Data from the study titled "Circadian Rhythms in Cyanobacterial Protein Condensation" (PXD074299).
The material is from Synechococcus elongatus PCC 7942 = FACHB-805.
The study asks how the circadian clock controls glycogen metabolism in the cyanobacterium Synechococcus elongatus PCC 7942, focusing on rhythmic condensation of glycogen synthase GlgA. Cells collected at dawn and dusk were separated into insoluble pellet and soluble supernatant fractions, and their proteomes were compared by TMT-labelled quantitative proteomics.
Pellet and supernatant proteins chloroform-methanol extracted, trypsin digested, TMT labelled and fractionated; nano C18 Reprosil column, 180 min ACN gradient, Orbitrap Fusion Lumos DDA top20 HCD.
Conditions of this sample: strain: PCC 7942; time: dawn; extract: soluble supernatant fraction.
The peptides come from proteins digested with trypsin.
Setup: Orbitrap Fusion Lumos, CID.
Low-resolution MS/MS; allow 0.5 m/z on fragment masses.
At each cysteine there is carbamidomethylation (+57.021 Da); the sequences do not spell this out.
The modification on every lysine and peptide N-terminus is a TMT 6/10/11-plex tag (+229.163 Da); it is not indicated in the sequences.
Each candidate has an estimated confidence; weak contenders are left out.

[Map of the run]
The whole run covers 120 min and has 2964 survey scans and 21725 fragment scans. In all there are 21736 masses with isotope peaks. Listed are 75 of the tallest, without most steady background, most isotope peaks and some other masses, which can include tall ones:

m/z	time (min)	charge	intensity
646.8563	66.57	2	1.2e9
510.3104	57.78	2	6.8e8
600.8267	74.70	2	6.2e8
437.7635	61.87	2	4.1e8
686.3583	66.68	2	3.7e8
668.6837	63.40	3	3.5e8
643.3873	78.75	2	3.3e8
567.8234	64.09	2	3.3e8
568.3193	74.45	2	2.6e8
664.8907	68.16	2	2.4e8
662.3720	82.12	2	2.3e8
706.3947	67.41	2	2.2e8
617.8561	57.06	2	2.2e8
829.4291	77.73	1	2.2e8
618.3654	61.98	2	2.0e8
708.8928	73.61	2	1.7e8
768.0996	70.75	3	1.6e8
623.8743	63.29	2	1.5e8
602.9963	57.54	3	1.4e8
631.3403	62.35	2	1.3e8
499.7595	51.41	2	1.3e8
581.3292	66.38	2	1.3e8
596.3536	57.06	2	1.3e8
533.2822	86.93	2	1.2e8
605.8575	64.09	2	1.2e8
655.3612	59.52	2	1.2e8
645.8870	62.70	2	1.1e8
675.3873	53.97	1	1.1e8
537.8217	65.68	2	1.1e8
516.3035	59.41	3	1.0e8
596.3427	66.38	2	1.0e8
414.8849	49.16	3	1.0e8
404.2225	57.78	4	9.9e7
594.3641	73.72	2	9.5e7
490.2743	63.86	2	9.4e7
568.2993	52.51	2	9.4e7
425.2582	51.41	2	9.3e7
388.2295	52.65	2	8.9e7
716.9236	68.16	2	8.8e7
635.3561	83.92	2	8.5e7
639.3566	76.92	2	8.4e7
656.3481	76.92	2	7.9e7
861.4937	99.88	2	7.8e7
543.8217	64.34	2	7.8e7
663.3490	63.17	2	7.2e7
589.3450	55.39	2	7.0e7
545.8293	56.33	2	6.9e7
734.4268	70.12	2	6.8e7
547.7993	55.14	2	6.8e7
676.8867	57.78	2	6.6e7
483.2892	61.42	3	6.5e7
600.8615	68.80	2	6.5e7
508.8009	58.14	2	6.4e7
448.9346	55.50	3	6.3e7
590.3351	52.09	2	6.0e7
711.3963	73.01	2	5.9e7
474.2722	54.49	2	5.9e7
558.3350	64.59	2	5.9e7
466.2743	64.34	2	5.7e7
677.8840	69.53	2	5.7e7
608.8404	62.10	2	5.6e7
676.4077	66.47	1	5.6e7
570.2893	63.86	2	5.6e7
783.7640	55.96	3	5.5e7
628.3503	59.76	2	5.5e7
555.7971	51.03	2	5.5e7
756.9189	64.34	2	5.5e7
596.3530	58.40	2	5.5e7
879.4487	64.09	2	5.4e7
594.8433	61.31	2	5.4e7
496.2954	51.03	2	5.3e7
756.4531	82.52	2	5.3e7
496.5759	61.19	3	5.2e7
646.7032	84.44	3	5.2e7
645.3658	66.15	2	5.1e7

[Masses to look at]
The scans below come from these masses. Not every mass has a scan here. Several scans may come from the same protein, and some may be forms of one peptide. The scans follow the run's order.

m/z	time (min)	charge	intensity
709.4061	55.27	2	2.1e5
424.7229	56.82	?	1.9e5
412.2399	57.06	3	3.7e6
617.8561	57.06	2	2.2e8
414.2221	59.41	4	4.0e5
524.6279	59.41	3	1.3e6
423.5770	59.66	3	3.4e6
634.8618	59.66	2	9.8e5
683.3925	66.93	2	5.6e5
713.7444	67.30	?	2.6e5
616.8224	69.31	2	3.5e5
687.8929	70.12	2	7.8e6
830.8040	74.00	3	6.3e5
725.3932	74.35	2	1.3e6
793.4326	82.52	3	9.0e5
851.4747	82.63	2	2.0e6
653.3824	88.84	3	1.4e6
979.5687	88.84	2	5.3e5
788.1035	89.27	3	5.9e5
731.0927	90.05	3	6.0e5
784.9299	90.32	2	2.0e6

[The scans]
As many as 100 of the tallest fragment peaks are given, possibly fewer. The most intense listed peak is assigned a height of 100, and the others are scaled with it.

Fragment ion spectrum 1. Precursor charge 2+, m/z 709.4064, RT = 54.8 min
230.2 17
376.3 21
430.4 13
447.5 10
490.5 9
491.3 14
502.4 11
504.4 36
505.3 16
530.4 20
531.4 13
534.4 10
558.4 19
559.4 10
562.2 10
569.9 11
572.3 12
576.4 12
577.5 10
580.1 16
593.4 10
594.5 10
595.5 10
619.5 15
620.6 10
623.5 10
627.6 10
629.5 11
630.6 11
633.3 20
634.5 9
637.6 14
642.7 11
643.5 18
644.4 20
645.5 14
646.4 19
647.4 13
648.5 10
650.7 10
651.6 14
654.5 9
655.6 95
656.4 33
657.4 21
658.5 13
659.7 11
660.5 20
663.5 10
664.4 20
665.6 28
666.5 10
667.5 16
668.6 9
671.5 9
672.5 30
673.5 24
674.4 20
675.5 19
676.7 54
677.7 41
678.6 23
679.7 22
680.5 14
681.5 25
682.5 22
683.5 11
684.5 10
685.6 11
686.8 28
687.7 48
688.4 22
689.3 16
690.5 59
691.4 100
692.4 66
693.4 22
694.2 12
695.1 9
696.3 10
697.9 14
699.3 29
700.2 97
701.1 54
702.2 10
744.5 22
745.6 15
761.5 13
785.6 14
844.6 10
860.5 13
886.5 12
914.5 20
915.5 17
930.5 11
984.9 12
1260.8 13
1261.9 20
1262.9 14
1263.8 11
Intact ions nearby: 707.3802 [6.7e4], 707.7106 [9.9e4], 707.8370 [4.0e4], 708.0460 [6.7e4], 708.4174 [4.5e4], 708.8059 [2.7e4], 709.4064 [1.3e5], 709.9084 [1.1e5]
Assignment: AQ[+0.9840]QVQEGAK [fairly high, 85%]; AQQ[+0.9840]VQEGAK [very low, 5%]
Positional isomers that this scan does not fully resolve.
Interpreted peaks for the first candidate: precursor-H2O^2+ (700.2), y3 (504.4), y1 (376.3), b6 (914.5), a3 (530.4), y4 (633.3), b3 (558.4), y3 isotope (505.3), b5 (785.6), y6 (860.5), y5 (761.5), b2 (430.4), y2 (447.5)

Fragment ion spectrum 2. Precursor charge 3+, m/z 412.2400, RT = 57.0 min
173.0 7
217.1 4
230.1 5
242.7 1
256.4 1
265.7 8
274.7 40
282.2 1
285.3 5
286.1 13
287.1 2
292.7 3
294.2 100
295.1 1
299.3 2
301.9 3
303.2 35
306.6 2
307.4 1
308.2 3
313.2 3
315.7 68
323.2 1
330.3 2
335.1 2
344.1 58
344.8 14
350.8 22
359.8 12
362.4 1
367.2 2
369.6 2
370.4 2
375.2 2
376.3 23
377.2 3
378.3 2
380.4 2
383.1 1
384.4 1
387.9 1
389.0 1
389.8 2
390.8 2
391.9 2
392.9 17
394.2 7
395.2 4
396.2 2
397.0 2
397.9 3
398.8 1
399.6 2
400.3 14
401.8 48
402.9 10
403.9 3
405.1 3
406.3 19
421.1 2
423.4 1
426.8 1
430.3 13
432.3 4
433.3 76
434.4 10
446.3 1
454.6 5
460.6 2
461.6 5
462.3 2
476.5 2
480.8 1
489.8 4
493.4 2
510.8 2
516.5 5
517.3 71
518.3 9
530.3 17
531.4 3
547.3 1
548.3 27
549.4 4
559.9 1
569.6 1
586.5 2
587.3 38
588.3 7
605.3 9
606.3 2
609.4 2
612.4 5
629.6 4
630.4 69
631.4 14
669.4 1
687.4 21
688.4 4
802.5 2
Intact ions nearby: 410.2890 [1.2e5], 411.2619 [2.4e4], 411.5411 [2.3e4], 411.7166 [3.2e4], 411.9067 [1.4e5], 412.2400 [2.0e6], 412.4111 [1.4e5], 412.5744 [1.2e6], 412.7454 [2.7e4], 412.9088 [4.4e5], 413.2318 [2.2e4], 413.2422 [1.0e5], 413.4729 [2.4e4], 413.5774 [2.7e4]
Assignment: TGEIGDGK [high, 99%]
Interpreted peaks: y2 (433.3), b3 (517.3), b4 (630.4), b4^2+ (315.7), b5^2+ (344.1), b6^2+ (401.8), y3^2+ (274.7), a1 or y4^2+ (303.2), y3 (548.3), y1 (376.3), y5-H2O^2+ (350.8), b5 (687.4), precursor-H2O^3+ (406.3), y3-H2O (530.3), b6-H2O^2+ (392.9), b4 isotope (631.4), b7^2+ (430.3), y5^2+ (359.8), y2 isotope (434.4), y4 (605.3), b3 isotope (518.3), b5 isotope (688.4), y3 isotope (549.4), y3-H2O isotope (531.4), y1 isotope (377.2), y4 isotope (606.3)

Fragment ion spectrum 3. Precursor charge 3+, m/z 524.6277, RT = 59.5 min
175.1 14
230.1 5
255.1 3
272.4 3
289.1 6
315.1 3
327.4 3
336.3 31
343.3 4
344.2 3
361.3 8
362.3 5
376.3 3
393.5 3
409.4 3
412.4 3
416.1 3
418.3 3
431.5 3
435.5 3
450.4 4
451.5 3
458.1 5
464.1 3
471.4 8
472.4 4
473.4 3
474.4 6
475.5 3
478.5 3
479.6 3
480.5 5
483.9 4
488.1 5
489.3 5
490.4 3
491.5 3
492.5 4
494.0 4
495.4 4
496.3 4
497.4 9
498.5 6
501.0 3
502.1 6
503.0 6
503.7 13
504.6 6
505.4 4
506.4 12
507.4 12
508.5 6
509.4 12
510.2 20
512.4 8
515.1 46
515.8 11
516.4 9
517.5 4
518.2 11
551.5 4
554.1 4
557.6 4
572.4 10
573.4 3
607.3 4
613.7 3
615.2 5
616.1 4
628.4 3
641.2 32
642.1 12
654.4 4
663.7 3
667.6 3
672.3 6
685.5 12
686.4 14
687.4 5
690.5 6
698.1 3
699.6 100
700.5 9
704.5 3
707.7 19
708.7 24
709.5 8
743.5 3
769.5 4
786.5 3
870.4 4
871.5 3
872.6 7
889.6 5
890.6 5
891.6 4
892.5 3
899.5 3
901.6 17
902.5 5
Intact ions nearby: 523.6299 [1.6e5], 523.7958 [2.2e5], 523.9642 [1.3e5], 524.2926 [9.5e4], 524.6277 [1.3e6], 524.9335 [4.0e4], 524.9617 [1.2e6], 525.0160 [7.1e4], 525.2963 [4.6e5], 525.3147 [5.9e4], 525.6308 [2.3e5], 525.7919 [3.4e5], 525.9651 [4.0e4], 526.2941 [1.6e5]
Assignment: LQTITDRPAGDR [high, 99%]
Interpreted peaks: b11^2+ (699.6), y5 (515.1), y6^2+ (336.3), b6 (901.6), y1 (175.1), b4 (685.5), b3 (572.4), y5-H2O (497.4), b6 isotope (902.5), b1 (343.3), b3 isotope (573.4)

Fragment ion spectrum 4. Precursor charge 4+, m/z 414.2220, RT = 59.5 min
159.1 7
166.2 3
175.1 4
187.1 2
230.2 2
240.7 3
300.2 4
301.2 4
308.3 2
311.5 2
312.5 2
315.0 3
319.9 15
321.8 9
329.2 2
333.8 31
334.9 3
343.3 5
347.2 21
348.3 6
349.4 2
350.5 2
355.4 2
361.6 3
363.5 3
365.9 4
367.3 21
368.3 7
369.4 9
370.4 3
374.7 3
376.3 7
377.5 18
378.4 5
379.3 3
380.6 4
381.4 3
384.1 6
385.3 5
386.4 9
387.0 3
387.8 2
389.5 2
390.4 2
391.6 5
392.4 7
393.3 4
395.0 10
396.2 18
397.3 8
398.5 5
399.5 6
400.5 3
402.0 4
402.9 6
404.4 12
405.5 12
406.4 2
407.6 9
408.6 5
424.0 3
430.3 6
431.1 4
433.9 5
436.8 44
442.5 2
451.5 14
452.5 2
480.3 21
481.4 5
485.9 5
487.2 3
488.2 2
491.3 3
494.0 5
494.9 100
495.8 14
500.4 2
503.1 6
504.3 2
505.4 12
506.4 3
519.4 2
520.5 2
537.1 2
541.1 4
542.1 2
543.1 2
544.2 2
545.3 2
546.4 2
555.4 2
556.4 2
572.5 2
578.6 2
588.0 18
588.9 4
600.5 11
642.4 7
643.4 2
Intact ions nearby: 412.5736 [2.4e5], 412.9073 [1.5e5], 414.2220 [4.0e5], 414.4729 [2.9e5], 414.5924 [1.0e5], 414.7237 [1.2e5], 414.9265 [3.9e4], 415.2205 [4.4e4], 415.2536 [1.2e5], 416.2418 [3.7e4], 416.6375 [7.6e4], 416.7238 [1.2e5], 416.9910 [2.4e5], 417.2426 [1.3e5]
Assignment: HLWSSVRPN[+0.9840]GDR [fairly high, 95%]
Interpreted peaks: y9^2+ (494.9), b9^3+ (436.8), b3^2+ (333.8), b1 (367.3), y3 (347.2), b2 (480.3), y10^2+ or b8-H2O^2+ (588.0), b4^2+ (377.5), y8^2+ (451.5), y7^2+ (407.6), b1 isotope (368.3), b2 isotope (481.4)

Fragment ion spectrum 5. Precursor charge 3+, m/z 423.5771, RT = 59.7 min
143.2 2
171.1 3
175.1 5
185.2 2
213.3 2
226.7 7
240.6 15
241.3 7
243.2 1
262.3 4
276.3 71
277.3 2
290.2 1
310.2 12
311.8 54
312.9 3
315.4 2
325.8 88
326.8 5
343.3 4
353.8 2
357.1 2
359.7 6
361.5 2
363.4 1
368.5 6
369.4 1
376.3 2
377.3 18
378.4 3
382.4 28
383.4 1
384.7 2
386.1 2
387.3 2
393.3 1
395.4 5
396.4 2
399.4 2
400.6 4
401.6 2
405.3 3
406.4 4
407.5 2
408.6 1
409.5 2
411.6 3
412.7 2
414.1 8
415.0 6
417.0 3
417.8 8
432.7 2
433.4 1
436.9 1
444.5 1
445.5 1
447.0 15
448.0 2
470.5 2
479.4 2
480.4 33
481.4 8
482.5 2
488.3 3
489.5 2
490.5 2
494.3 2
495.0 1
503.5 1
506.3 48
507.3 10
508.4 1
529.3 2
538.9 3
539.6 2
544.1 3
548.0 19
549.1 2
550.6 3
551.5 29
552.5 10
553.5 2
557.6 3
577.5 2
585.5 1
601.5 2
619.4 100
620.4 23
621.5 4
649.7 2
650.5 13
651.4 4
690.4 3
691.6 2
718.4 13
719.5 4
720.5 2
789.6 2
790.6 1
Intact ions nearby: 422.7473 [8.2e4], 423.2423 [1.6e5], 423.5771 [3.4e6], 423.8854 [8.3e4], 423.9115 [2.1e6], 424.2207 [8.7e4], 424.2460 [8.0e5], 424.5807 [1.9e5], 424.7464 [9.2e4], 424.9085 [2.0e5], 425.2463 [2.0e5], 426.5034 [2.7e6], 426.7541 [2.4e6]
Assignment: IHAVLESDR [high, 99%]
Interpreted peaks: y5 (619.4), b4^2+ (325.8), b3^2+ (276.3), y4 (506.3), b2 (480.4), b3 (551.5), b5^2+ (382.4), y5 isotope (620.4), b8^2+ (548.0), y3 (377.3), b6^2+ (447.0), b2^2+ (240.6), y6 (718.4), b4 (650.5), y5^2+ (310.2), b3 isotope (552.5), y4 isotope (507.3), b2 isotope (481.4), y1 (175.1), b1 (343.3), b4 isotope (651.4), y6 isotope (719.5), y3 isotope (378.4)

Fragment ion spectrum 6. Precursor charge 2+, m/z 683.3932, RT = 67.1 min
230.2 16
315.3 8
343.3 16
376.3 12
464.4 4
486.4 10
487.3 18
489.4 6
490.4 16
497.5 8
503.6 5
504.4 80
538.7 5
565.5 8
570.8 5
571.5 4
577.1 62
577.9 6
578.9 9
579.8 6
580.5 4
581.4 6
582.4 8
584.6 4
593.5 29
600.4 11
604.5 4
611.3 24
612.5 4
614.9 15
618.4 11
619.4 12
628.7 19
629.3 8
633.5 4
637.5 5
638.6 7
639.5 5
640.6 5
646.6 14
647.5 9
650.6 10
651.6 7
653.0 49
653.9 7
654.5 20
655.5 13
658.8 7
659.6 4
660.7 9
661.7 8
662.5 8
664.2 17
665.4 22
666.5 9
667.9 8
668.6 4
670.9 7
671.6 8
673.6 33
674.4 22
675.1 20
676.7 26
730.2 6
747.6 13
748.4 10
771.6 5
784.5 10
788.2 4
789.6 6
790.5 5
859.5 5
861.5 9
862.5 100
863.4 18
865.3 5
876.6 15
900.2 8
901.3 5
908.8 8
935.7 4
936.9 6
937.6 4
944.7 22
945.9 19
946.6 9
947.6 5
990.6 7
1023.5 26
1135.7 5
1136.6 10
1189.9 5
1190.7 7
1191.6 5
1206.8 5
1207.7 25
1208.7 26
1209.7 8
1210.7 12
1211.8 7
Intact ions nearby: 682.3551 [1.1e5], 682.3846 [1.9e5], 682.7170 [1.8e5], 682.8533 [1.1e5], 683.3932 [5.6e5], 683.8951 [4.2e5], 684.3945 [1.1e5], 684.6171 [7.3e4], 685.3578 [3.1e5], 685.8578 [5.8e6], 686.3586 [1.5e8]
Assignment: LFQEDQK [high, 99%]
Interpreted peaks: b5 (862.5), y2 (504.4), y6 (1023.5), b5 isotope (863.4), y2-NH3 (487.3), b1 (343.3), b2 (490.4), y5 (876.6), b4 (747.6), y3 (619.4), y1 (376.3), b3-H2O (600.4), b3 (618.4), y4 (748.4), y2-H2O (486.4), a1 (315.3), b6 (990.6), y5-NH3 (859.5)

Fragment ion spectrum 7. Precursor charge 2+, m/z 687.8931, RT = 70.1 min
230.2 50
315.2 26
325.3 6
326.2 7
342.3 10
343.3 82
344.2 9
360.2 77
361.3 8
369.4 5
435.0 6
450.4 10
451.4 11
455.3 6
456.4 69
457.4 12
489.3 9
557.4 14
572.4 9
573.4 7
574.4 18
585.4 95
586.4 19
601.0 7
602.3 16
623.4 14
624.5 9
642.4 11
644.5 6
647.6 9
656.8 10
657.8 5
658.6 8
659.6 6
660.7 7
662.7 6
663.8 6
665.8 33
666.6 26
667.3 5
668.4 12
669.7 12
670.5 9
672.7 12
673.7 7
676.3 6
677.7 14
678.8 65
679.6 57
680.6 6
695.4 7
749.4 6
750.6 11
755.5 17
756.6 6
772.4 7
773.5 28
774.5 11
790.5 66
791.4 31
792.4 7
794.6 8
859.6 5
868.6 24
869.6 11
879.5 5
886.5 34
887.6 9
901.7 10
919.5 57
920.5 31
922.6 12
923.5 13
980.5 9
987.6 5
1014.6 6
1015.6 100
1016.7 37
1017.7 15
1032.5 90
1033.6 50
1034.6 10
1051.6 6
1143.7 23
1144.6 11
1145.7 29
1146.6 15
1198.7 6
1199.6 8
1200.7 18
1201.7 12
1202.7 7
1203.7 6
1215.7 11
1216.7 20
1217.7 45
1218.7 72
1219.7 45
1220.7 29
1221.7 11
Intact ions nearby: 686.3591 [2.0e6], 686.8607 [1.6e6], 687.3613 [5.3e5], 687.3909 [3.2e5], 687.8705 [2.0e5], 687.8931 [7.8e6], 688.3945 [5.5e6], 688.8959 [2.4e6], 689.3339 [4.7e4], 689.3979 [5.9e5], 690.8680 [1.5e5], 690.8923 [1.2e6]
Assignment: LLETSLEQGR [high, 99%]
Interpreted peaks: b7 (1015.6), b3 (585.4), y9 (1032.5), b1 (343.3), y3 (360.2), b2 (456.4), y7 (790.5), precursor-H2O^2+ (678.8), y8 (919.5), y9 isotope (1033.6), b7 isotope (1016.7), b6 (886.5), y7 isotope (791.4), y8 isotope (920.5), b5 (773.5), a1 (315.2), b6-H2O (868.6), b8 (1143.7), b3 isotope (586.4), b9 (1200.7), b5-H2O (755.5), y5 (602.3), a3 (557.4), b4-H2O (668.4), b2 isotope (457.4), b9 isotope (1201.7), b8 isotope (1144.6), b5 isotope (774.5), b6-H2O isotope (869.6), y3-H2O (342.3), y4 (489.3), b6 isotope (887.6), y3 isotope (361.3), y7-H2O (772.4), y9-H2O (1014.6), b5-H2O isotope (756.6), a7 (987.6)

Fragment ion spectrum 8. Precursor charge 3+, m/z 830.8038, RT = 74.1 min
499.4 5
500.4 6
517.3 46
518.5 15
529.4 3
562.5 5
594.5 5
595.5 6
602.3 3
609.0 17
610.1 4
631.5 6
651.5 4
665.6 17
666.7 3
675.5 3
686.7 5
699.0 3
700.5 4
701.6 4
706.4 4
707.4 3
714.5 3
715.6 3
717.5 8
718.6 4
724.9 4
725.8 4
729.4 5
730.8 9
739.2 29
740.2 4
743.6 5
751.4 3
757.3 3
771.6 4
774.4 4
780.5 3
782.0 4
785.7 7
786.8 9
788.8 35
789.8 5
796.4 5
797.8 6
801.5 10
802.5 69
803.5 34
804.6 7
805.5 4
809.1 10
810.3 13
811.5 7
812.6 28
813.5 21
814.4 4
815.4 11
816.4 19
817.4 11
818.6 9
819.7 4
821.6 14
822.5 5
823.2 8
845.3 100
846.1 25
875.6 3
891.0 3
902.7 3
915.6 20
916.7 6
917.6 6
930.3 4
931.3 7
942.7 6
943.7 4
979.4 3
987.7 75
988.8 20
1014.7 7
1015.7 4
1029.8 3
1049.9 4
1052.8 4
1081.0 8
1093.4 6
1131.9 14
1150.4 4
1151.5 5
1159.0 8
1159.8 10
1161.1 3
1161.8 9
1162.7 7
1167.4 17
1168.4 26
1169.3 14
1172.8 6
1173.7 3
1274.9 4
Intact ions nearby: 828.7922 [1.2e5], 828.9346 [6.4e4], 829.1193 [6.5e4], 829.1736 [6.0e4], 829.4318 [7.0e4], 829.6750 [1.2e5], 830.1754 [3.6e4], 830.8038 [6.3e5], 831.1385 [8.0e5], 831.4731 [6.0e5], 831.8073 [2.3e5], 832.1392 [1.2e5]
Assignment: TGEIGDGKIFVSPVDQTIR [high, 99%]
Interpreted peaks: y13^2+ (845.3), y16^2+ or b15^2+ (987.7), b6 (802.5), y4 or b3 (517.3), b11^2+ (788.8), b6 isotope (803.5), b10^2+ (739.2), y8 (915.6), y12^2+ (816.4), b8^2+ (609.0), b9^2+ (665.6), y10 (1161.8), y18^2+ (1081.0), y10 isotope (1162.7), y9 (1014.7), y8 isotope (916.7), y9 isotope (1015.7), y11 (1274.9)

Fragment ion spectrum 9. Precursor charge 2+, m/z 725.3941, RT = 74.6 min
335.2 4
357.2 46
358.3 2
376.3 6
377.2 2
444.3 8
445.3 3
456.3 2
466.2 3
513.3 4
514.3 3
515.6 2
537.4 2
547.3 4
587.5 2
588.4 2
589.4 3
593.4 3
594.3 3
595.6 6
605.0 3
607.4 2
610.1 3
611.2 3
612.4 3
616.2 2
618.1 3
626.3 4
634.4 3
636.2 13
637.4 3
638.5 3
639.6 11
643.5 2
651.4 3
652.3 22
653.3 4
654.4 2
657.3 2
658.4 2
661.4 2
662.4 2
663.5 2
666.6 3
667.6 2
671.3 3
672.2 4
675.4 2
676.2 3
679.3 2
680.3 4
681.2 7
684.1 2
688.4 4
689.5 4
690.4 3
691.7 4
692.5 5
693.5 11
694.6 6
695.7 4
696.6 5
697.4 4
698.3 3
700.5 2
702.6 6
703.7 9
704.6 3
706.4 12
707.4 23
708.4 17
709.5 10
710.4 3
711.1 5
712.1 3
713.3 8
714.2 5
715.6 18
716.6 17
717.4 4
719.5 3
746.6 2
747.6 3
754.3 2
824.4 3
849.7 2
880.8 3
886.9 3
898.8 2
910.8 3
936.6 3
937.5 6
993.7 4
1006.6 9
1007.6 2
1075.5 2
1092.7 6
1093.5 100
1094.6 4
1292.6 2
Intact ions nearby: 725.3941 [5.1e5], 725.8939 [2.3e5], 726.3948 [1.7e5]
Assignment: no reliable match

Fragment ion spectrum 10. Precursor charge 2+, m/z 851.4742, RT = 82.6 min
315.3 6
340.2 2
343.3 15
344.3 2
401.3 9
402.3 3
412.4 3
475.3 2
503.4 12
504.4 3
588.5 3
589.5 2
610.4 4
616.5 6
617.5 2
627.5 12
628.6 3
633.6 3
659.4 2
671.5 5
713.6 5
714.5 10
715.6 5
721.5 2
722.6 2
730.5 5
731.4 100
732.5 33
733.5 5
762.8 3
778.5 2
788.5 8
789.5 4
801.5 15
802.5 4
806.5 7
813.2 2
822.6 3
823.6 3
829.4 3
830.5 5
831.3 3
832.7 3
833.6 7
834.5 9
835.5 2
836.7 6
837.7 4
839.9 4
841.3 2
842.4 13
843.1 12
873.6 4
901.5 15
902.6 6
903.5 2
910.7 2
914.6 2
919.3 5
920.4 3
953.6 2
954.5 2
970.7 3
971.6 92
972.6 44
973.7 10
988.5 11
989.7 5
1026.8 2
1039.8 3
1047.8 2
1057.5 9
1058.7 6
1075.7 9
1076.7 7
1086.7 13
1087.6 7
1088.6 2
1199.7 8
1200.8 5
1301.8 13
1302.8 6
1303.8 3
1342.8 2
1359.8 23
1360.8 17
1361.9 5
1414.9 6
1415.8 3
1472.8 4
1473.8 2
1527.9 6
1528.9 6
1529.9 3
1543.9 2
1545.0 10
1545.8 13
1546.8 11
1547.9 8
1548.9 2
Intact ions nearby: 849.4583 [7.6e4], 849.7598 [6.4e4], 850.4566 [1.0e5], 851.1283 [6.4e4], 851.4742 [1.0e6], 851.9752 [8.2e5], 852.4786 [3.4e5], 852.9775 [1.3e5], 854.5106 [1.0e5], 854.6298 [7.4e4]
Assignment: ICLDGLSSPELLR [high, 99%]
Interpreted peaks: b4 (731.4), y9 (971.6), y9 isotope (972.6), b4 isotope (732.5), y12 (1359.8), y12 isotope (1360.8), b1 (343.3), y7 (801.5), b6 (901.5), b10 (1301.8), y10 (1086.7), precursor-H2O^2+ (842.4), y5 (627.5), b2 (503.4), b7 (988.5), y6 (714.5), b8 (1075.7), y3 (401.3), b8-H2O (1057.5), y11 (1199.7), b5 (788.5), y10 isotope (1087.6), b8 isotope (1076.7), a1 (315.3), b3 (616.5), b10 isotope (1302.8), b6 isotope (902.6), b12 (1527.9), b11 (1414.9), b12 isotope (1528.9), y11 isotope (1200.8), b7 isotope (989.7), b4-H2O (713.6), y6 isotope (715.6), y7 isotope (802.5), b5 isotope (789.5), y5-NH3 (610.4), a6 (873.6), a3 (588.5), b11 isotope (1415.8), b2 isotope (504.4), y5 isotope (628.6), y3 isotope (402.3), y9-H2O (953.6), b3 isotope (617.5), y8 (914.6), a2 (475.3), y12-NH3 (1342.8)

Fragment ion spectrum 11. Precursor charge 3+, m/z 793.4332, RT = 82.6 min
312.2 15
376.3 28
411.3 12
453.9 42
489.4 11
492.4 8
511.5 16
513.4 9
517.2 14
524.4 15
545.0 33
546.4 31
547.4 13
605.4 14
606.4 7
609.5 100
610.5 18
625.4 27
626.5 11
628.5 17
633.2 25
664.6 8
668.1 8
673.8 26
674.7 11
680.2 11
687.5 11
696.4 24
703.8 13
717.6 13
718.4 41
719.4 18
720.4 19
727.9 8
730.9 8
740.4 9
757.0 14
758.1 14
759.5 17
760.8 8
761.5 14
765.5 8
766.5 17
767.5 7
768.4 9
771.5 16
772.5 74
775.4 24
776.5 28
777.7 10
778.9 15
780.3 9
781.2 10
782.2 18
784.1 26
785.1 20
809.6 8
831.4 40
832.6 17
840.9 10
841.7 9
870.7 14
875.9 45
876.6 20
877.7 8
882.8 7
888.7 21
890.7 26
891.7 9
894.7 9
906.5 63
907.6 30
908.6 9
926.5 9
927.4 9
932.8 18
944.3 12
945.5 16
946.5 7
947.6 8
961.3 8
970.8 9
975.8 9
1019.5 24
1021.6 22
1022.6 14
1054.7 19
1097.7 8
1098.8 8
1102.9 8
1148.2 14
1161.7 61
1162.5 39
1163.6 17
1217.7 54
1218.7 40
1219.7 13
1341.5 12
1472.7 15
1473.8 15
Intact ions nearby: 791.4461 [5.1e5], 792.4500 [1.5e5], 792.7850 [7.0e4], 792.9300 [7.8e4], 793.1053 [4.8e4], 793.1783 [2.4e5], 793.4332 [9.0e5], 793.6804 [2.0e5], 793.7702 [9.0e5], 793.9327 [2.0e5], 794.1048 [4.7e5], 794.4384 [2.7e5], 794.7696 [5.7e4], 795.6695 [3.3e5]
Assignment: M[+15.9949]DILINSEPVDPLATIVHR [high, 99%]
Interpreted peaks: y11^2+ (609.5), y8 (906.5), b8 (1161.7), y11 (1217.7), y8^2+ (453.9), b4 (718.4), b5 or y15^2+ (831.4), y11 isotope (1218.7), b8 isotope (1162.5), y8 isotope (907.6), y5 (625.4), y12^2+ (673.8), y6 (696.4), y9 (1021.6), b4 isotope (719.4), b6 (945.5), y9^2+ (511.5), y2 (312.2), b11 (1472.7), b11 isotope (1473.8), y4 (524.4), y9 isotope (1022.6), b3 (605.4), y13^2+ (717.6), y3 (411.3), y17^2+ (944.3), y5 isotope (626.5), b11-H2O^2+ (727.9), y7 (809.6), y18^3+ (668.1), b18^2+ (1102.9), b2 (492.4), y14-H2O^2+ (765.5), b6 isotope (946.5), b3 isotope (606.4)

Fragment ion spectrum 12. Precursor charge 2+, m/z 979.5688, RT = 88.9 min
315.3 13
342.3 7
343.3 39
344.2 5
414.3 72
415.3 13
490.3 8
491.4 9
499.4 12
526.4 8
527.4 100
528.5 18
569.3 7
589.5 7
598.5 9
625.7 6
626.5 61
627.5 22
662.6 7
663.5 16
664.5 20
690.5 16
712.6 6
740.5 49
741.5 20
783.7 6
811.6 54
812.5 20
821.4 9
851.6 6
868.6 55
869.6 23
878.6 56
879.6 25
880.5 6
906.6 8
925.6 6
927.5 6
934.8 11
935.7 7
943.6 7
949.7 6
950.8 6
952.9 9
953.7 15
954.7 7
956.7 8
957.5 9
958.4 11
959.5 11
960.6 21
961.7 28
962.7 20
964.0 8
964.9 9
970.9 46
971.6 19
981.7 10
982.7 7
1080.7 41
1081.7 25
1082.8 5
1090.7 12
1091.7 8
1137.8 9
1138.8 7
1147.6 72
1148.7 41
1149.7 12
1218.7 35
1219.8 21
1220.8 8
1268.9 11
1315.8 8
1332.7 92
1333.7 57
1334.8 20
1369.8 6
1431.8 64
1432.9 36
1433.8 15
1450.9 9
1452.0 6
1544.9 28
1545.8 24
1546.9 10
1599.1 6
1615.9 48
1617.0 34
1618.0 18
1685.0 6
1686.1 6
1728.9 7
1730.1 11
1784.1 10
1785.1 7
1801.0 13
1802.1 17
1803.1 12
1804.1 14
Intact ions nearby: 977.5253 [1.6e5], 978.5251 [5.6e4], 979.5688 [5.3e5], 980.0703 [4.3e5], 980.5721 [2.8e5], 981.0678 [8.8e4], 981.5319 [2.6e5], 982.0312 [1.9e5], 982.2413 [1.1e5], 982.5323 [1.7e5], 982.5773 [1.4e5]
Assignment: IALVNAGIVGMTVSEVR [high, 99%]
Interpreted peaks: b3 (527.4), y13 (1332.7), b2 (414.3), y11 (1147.6), y14 (1431.8), b4 (626.5), y13 isotope (1333.7), y8 (878.6), b7 (868.6), b6 (811.6), b5 (740.5), y16 (1615.9), precursor-H2O^2+ (970.9), b9 (1080.7), y11 isotope (1148.7), b1 (343.3), y14 isotope (1432.9), y12 (1218.7), y16 isotope (1617.0), y15 (1544.9), b9 isotope (1081.7), y8 isotope (879.6), y15 isotope (1545.8), b7 isotope (869.6), b4 isotope (627.5), y12 isotope (1219.8), b6 isotope (812.5), b5 isotope (741.5), b3 isotope (528.5), y6 (690.5), a8 (953.7), a1 (315.3), b2 isotope (415.3), y10 (1090.7), a3 (499.4), b11 (1268.9), b16 (1784.1), b8 (981.7), a4 (598.5), b10 (1137.8), y7 (821.4), b13-H2O (1450.9), y4 (490.3), y10 isotope (1091.7), y13-NH3 (1315.8), b8 isotope (982.7), y5 (589.5), b16 isotope (1785.1), b10 isotope (1138.8), b12 (1369.8), b15 (1685.0), b7-NH3 (851.6), a6 (783.7), b15 isotope (1686.1), a5 (712.6)

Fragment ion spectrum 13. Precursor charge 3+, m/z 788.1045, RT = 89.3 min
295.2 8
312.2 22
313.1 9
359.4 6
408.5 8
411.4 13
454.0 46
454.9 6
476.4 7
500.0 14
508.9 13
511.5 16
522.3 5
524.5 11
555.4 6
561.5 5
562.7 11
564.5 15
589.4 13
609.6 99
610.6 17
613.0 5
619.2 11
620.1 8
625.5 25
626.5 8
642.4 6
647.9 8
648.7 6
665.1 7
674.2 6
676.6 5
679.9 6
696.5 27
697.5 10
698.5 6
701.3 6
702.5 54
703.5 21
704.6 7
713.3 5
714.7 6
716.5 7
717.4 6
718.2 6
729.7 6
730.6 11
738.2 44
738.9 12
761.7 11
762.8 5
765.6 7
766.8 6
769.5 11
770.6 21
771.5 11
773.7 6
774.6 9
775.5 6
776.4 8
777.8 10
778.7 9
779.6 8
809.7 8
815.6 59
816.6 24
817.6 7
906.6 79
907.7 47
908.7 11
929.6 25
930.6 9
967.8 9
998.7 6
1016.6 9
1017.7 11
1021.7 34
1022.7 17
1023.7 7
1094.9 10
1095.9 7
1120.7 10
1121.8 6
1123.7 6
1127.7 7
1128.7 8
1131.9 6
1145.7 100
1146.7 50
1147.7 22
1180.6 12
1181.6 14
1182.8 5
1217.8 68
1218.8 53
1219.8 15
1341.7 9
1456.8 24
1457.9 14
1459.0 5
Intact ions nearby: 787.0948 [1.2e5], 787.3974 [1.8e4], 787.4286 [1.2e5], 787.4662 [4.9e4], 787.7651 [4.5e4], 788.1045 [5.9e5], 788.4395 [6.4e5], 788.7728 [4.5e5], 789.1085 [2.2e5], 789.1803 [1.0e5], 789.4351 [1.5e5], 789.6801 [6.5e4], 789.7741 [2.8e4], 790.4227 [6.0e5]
Compared with scan 11, this peptide measures about 15.99 Da lighter. The peaks in common include scan 11's y7, y8, y8^2+, y9, y9^2+, y11, y11^2+ and y12^2+. Moved by the same mass: scan 11's b2 to 476.4, b3 to 589.4, b4 to 702.5, b6 to 929.6, b8 to 1145.7.
Assignment: MDILINSEPVDPLATIVHR [high, 99%]
Interpreted peaks: b8 (1145.7), y11^2+ (609.6), y8 (906.6), y11 (1217.8), b5 (815.6), b4 (702.5), y11 isotope (1218.8), b8 isotope (1146.7), y8 isotope (907.7), y8^2+ (454.0), y9 (1021.7), y6 (696.5), b6 (929.6), y5 (625.5), b5 isotope (816.6), b11 (1456.8), y2 (312.2), b4 isotope (703.5), y9 isotope (1022.7), y9^2+ (511.5), b11 isotope (1457.9), y3 (411.4), b7^2+ (508.9), b3 (589.4), y4 (524.5), y10 (1120.7), b12^2+ (777.8), b18^2+ (1094.9), y6 isotope (697.5), b6 isotope (930.6), y14^2+ (774.6), b10 (1341.7), b7 (1016.6), b16-H2O^2+ (967.8), y7 (809.7), y5 isotope (626.5), b8-NH3 (1128.7), b8-H2O (1127.7), b2 (476.4), y12^2+ (674.2), y10 isotope (1121.8), b7-H2O (998.7), b9-H2O^2+ (613.0)

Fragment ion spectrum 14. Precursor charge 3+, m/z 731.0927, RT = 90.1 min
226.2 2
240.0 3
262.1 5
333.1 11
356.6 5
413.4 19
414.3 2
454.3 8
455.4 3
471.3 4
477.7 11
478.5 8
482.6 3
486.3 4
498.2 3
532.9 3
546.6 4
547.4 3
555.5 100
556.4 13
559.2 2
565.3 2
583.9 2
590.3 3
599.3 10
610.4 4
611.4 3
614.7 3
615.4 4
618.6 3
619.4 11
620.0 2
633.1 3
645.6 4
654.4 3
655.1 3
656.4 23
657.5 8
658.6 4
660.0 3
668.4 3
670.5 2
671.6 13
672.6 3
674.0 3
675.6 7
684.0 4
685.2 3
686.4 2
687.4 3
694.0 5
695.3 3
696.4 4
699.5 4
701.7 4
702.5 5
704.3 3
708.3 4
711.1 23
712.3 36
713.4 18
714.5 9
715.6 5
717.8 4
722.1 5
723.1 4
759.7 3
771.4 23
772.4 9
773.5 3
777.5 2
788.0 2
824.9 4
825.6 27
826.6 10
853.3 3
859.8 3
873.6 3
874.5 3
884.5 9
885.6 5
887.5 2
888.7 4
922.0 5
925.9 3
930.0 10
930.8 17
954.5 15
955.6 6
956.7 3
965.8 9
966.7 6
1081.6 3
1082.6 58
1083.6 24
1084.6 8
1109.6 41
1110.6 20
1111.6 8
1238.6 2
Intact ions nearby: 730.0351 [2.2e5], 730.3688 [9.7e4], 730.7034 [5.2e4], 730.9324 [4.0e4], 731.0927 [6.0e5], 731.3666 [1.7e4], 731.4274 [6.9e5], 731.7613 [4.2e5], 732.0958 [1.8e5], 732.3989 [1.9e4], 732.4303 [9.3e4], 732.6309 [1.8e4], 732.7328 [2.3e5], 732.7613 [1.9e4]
Assignment: LQQLLEQPQLDPLIASR [high, 99%]
Interpreted peaks: y10^2+ (555.5), b7 (1082.6), y10 (1109.6), b4 (712.3), b5 (825.6), b7 isotope (1083.6), b10^2+ (711.1), y6 (656.4), y7 (771.4), y10 isotope (1110.6), b5^2+ (413.4), b4 isotope (713.4), b6 (954.5), b6^2+ (477.7), y3 (333.1), y11^2+ (619.4), b5 isotope (826.6), b14^2+ (930.0), b3 (599.3), y8 (884.5), y7 isotope (772.4), b15^2+ (965.8), b2-NH3 (454.3), y6 isotope (657.5), b6 isotope (955.6), y8 isotope (885.6), y2 (262.1), y12^2+ (684.0), b2 (471.3), b2-NH3 isotope (455.4), b9^2+ (654.4), y5 (559.2)

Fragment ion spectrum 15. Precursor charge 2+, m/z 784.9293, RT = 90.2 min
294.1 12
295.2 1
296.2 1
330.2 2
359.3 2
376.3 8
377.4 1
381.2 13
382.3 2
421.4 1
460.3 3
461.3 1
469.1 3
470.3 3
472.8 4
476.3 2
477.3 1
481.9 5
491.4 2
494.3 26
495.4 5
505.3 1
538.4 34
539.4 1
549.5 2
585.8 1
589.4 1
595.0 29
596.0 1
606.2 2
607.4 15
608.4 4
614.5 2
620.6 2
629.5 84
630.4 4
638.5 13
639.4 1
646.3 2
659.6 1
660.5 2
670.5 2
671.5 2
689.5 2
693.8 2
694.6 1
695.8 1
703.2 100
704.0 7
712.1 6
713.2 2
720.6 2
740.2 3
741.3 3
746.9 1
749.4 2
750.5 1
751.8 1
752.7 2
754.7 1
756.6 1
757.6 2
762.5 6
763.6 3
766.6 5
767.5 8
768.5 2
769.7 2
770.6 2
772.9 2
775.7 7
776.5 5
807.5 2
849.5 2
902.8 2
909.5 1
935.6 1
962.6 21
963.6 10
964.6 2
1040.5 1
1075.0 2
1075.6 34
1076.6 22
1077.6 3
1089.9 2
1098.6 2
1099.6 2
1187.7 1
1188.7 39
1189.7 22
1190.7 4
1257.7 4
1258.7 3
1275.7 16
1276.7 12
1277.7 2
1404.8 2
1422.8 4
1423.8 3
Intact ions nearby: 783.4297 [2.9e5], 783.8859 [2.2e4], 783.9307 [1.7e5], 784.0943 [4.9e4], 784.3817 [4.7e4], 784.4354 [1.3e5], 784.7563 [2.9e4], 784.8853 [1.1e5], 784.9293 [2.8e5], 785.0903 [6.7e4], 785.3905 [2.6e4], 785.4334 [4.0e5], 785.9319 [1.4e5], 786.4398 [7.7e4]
Assignment: FQEQSLILSFQ [high, 99%]
Interpreted peaks: b8 (1188.7), b7 (1075.6), y4 (494.3), b8 isotope (1189.7), b7 isotope (1076.6), b6 (962.6), b9 (1275.7), y5 (607.4), y3 (381.2), y2 (294.1), b9 isotope (1276.7), b6 isotope (963.6), b4 (762.5), y4 isotope (495.4), b10 (1422.8), y5 isotope (608.4), b9-H2O (1257.7), b10 isotope (1423.8), b4 isotope (763.6), y7 (807.5), b5 (849.5), y3 isotope (382.3)

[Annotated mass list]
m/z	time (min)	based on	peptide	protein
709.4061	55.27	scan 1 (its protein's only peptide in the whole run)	AQ[+0.9840]QVQEGAK (site uncertain)	Synpcc7942_0464 (rests on one peptide)
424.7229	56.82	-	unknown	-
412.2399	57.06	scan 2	TGEIGDGK	glnB
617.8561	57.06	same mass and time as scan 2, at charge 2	TGEIGDGK	glnB
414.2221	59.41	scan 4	HLWSSVRPN[+0.9840]GDR	Glutamate--cysteine ligase, putative (Q31KY6)
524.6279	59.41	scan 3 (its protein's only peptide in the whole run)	LQTITDRPAGDR	Glycosyltransferase RgtA/B/C/D-like domain-containing protein (Q31Q28) (rests on one peptide)
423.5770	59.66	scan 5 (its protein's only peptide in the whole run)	IHAVLESDR	Uncharacterized protein (Q31MC0) (rests on one peptide)
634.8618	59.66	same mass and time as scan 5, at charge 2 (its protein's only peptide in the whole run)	IHAVLESDR	Uncharacterized protein (Q31MC0) (rests on one peptide)
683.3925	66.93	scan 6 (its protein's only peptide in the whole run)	LFQEDQK	Rieske domain-containing protein (Q31LK3) (rests on one peptide)
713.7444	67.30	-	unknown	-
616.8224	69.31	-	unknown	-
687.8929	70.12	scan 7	LLETSLEQGR	Probable anion transporting ATPase (Q31LF4)
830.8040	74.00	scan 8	TGEIGDGKIFVSPVDQTIR	glnB
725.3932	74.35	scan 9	unknown	-
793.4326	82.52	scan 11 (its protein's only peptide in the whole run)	M[+15.9949]DILINSEPVDPLATIVHR	lepA (rests on one peptide)
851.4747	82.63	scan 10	ICLDGLSSPELLR	Probable anion transporting ATPase (Q31LF4)
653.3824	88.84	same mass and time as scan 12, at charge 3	IALVNAGIVGMTVSEVR	glnB
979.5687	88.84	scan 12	IALVNAGIVGMTVSEVR	glnB
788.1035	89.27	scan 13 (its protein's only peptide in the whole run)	MDILINSEPVDPLATIVHR	lepA (rests on one peptide)
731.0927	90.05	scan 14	LQQLLEQPQLDPLIASR	Glutamate--cysteine ligase, putative (Q31KY6)
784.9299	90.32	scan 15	FQEQSLILSFQ	Probable anion transporting ATPase (Q31LF4)

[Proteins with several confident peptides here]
- Scans 2, 8 and 12: 3 peptides of Nitrogen regulatory protein P-II (glnB, P0A3F4). These scans cover residues 18-34 and 83-101 of its 112 residues.
- Scans 4 and 14: 2 peptides of Glutamate--cysteine ligase, putative (Synpcc7942_2253, Q31KY6). These scans cover residues 210-221 and 254-270 of its 384 residues.
- Scans 7, 10 and 15: 3 peptides of Probable anion transporting ATPase (Synpcc7942_2085, Q31LF4). These scans cover residues 128-140, 195-204 and 348-358 of its 358 residues.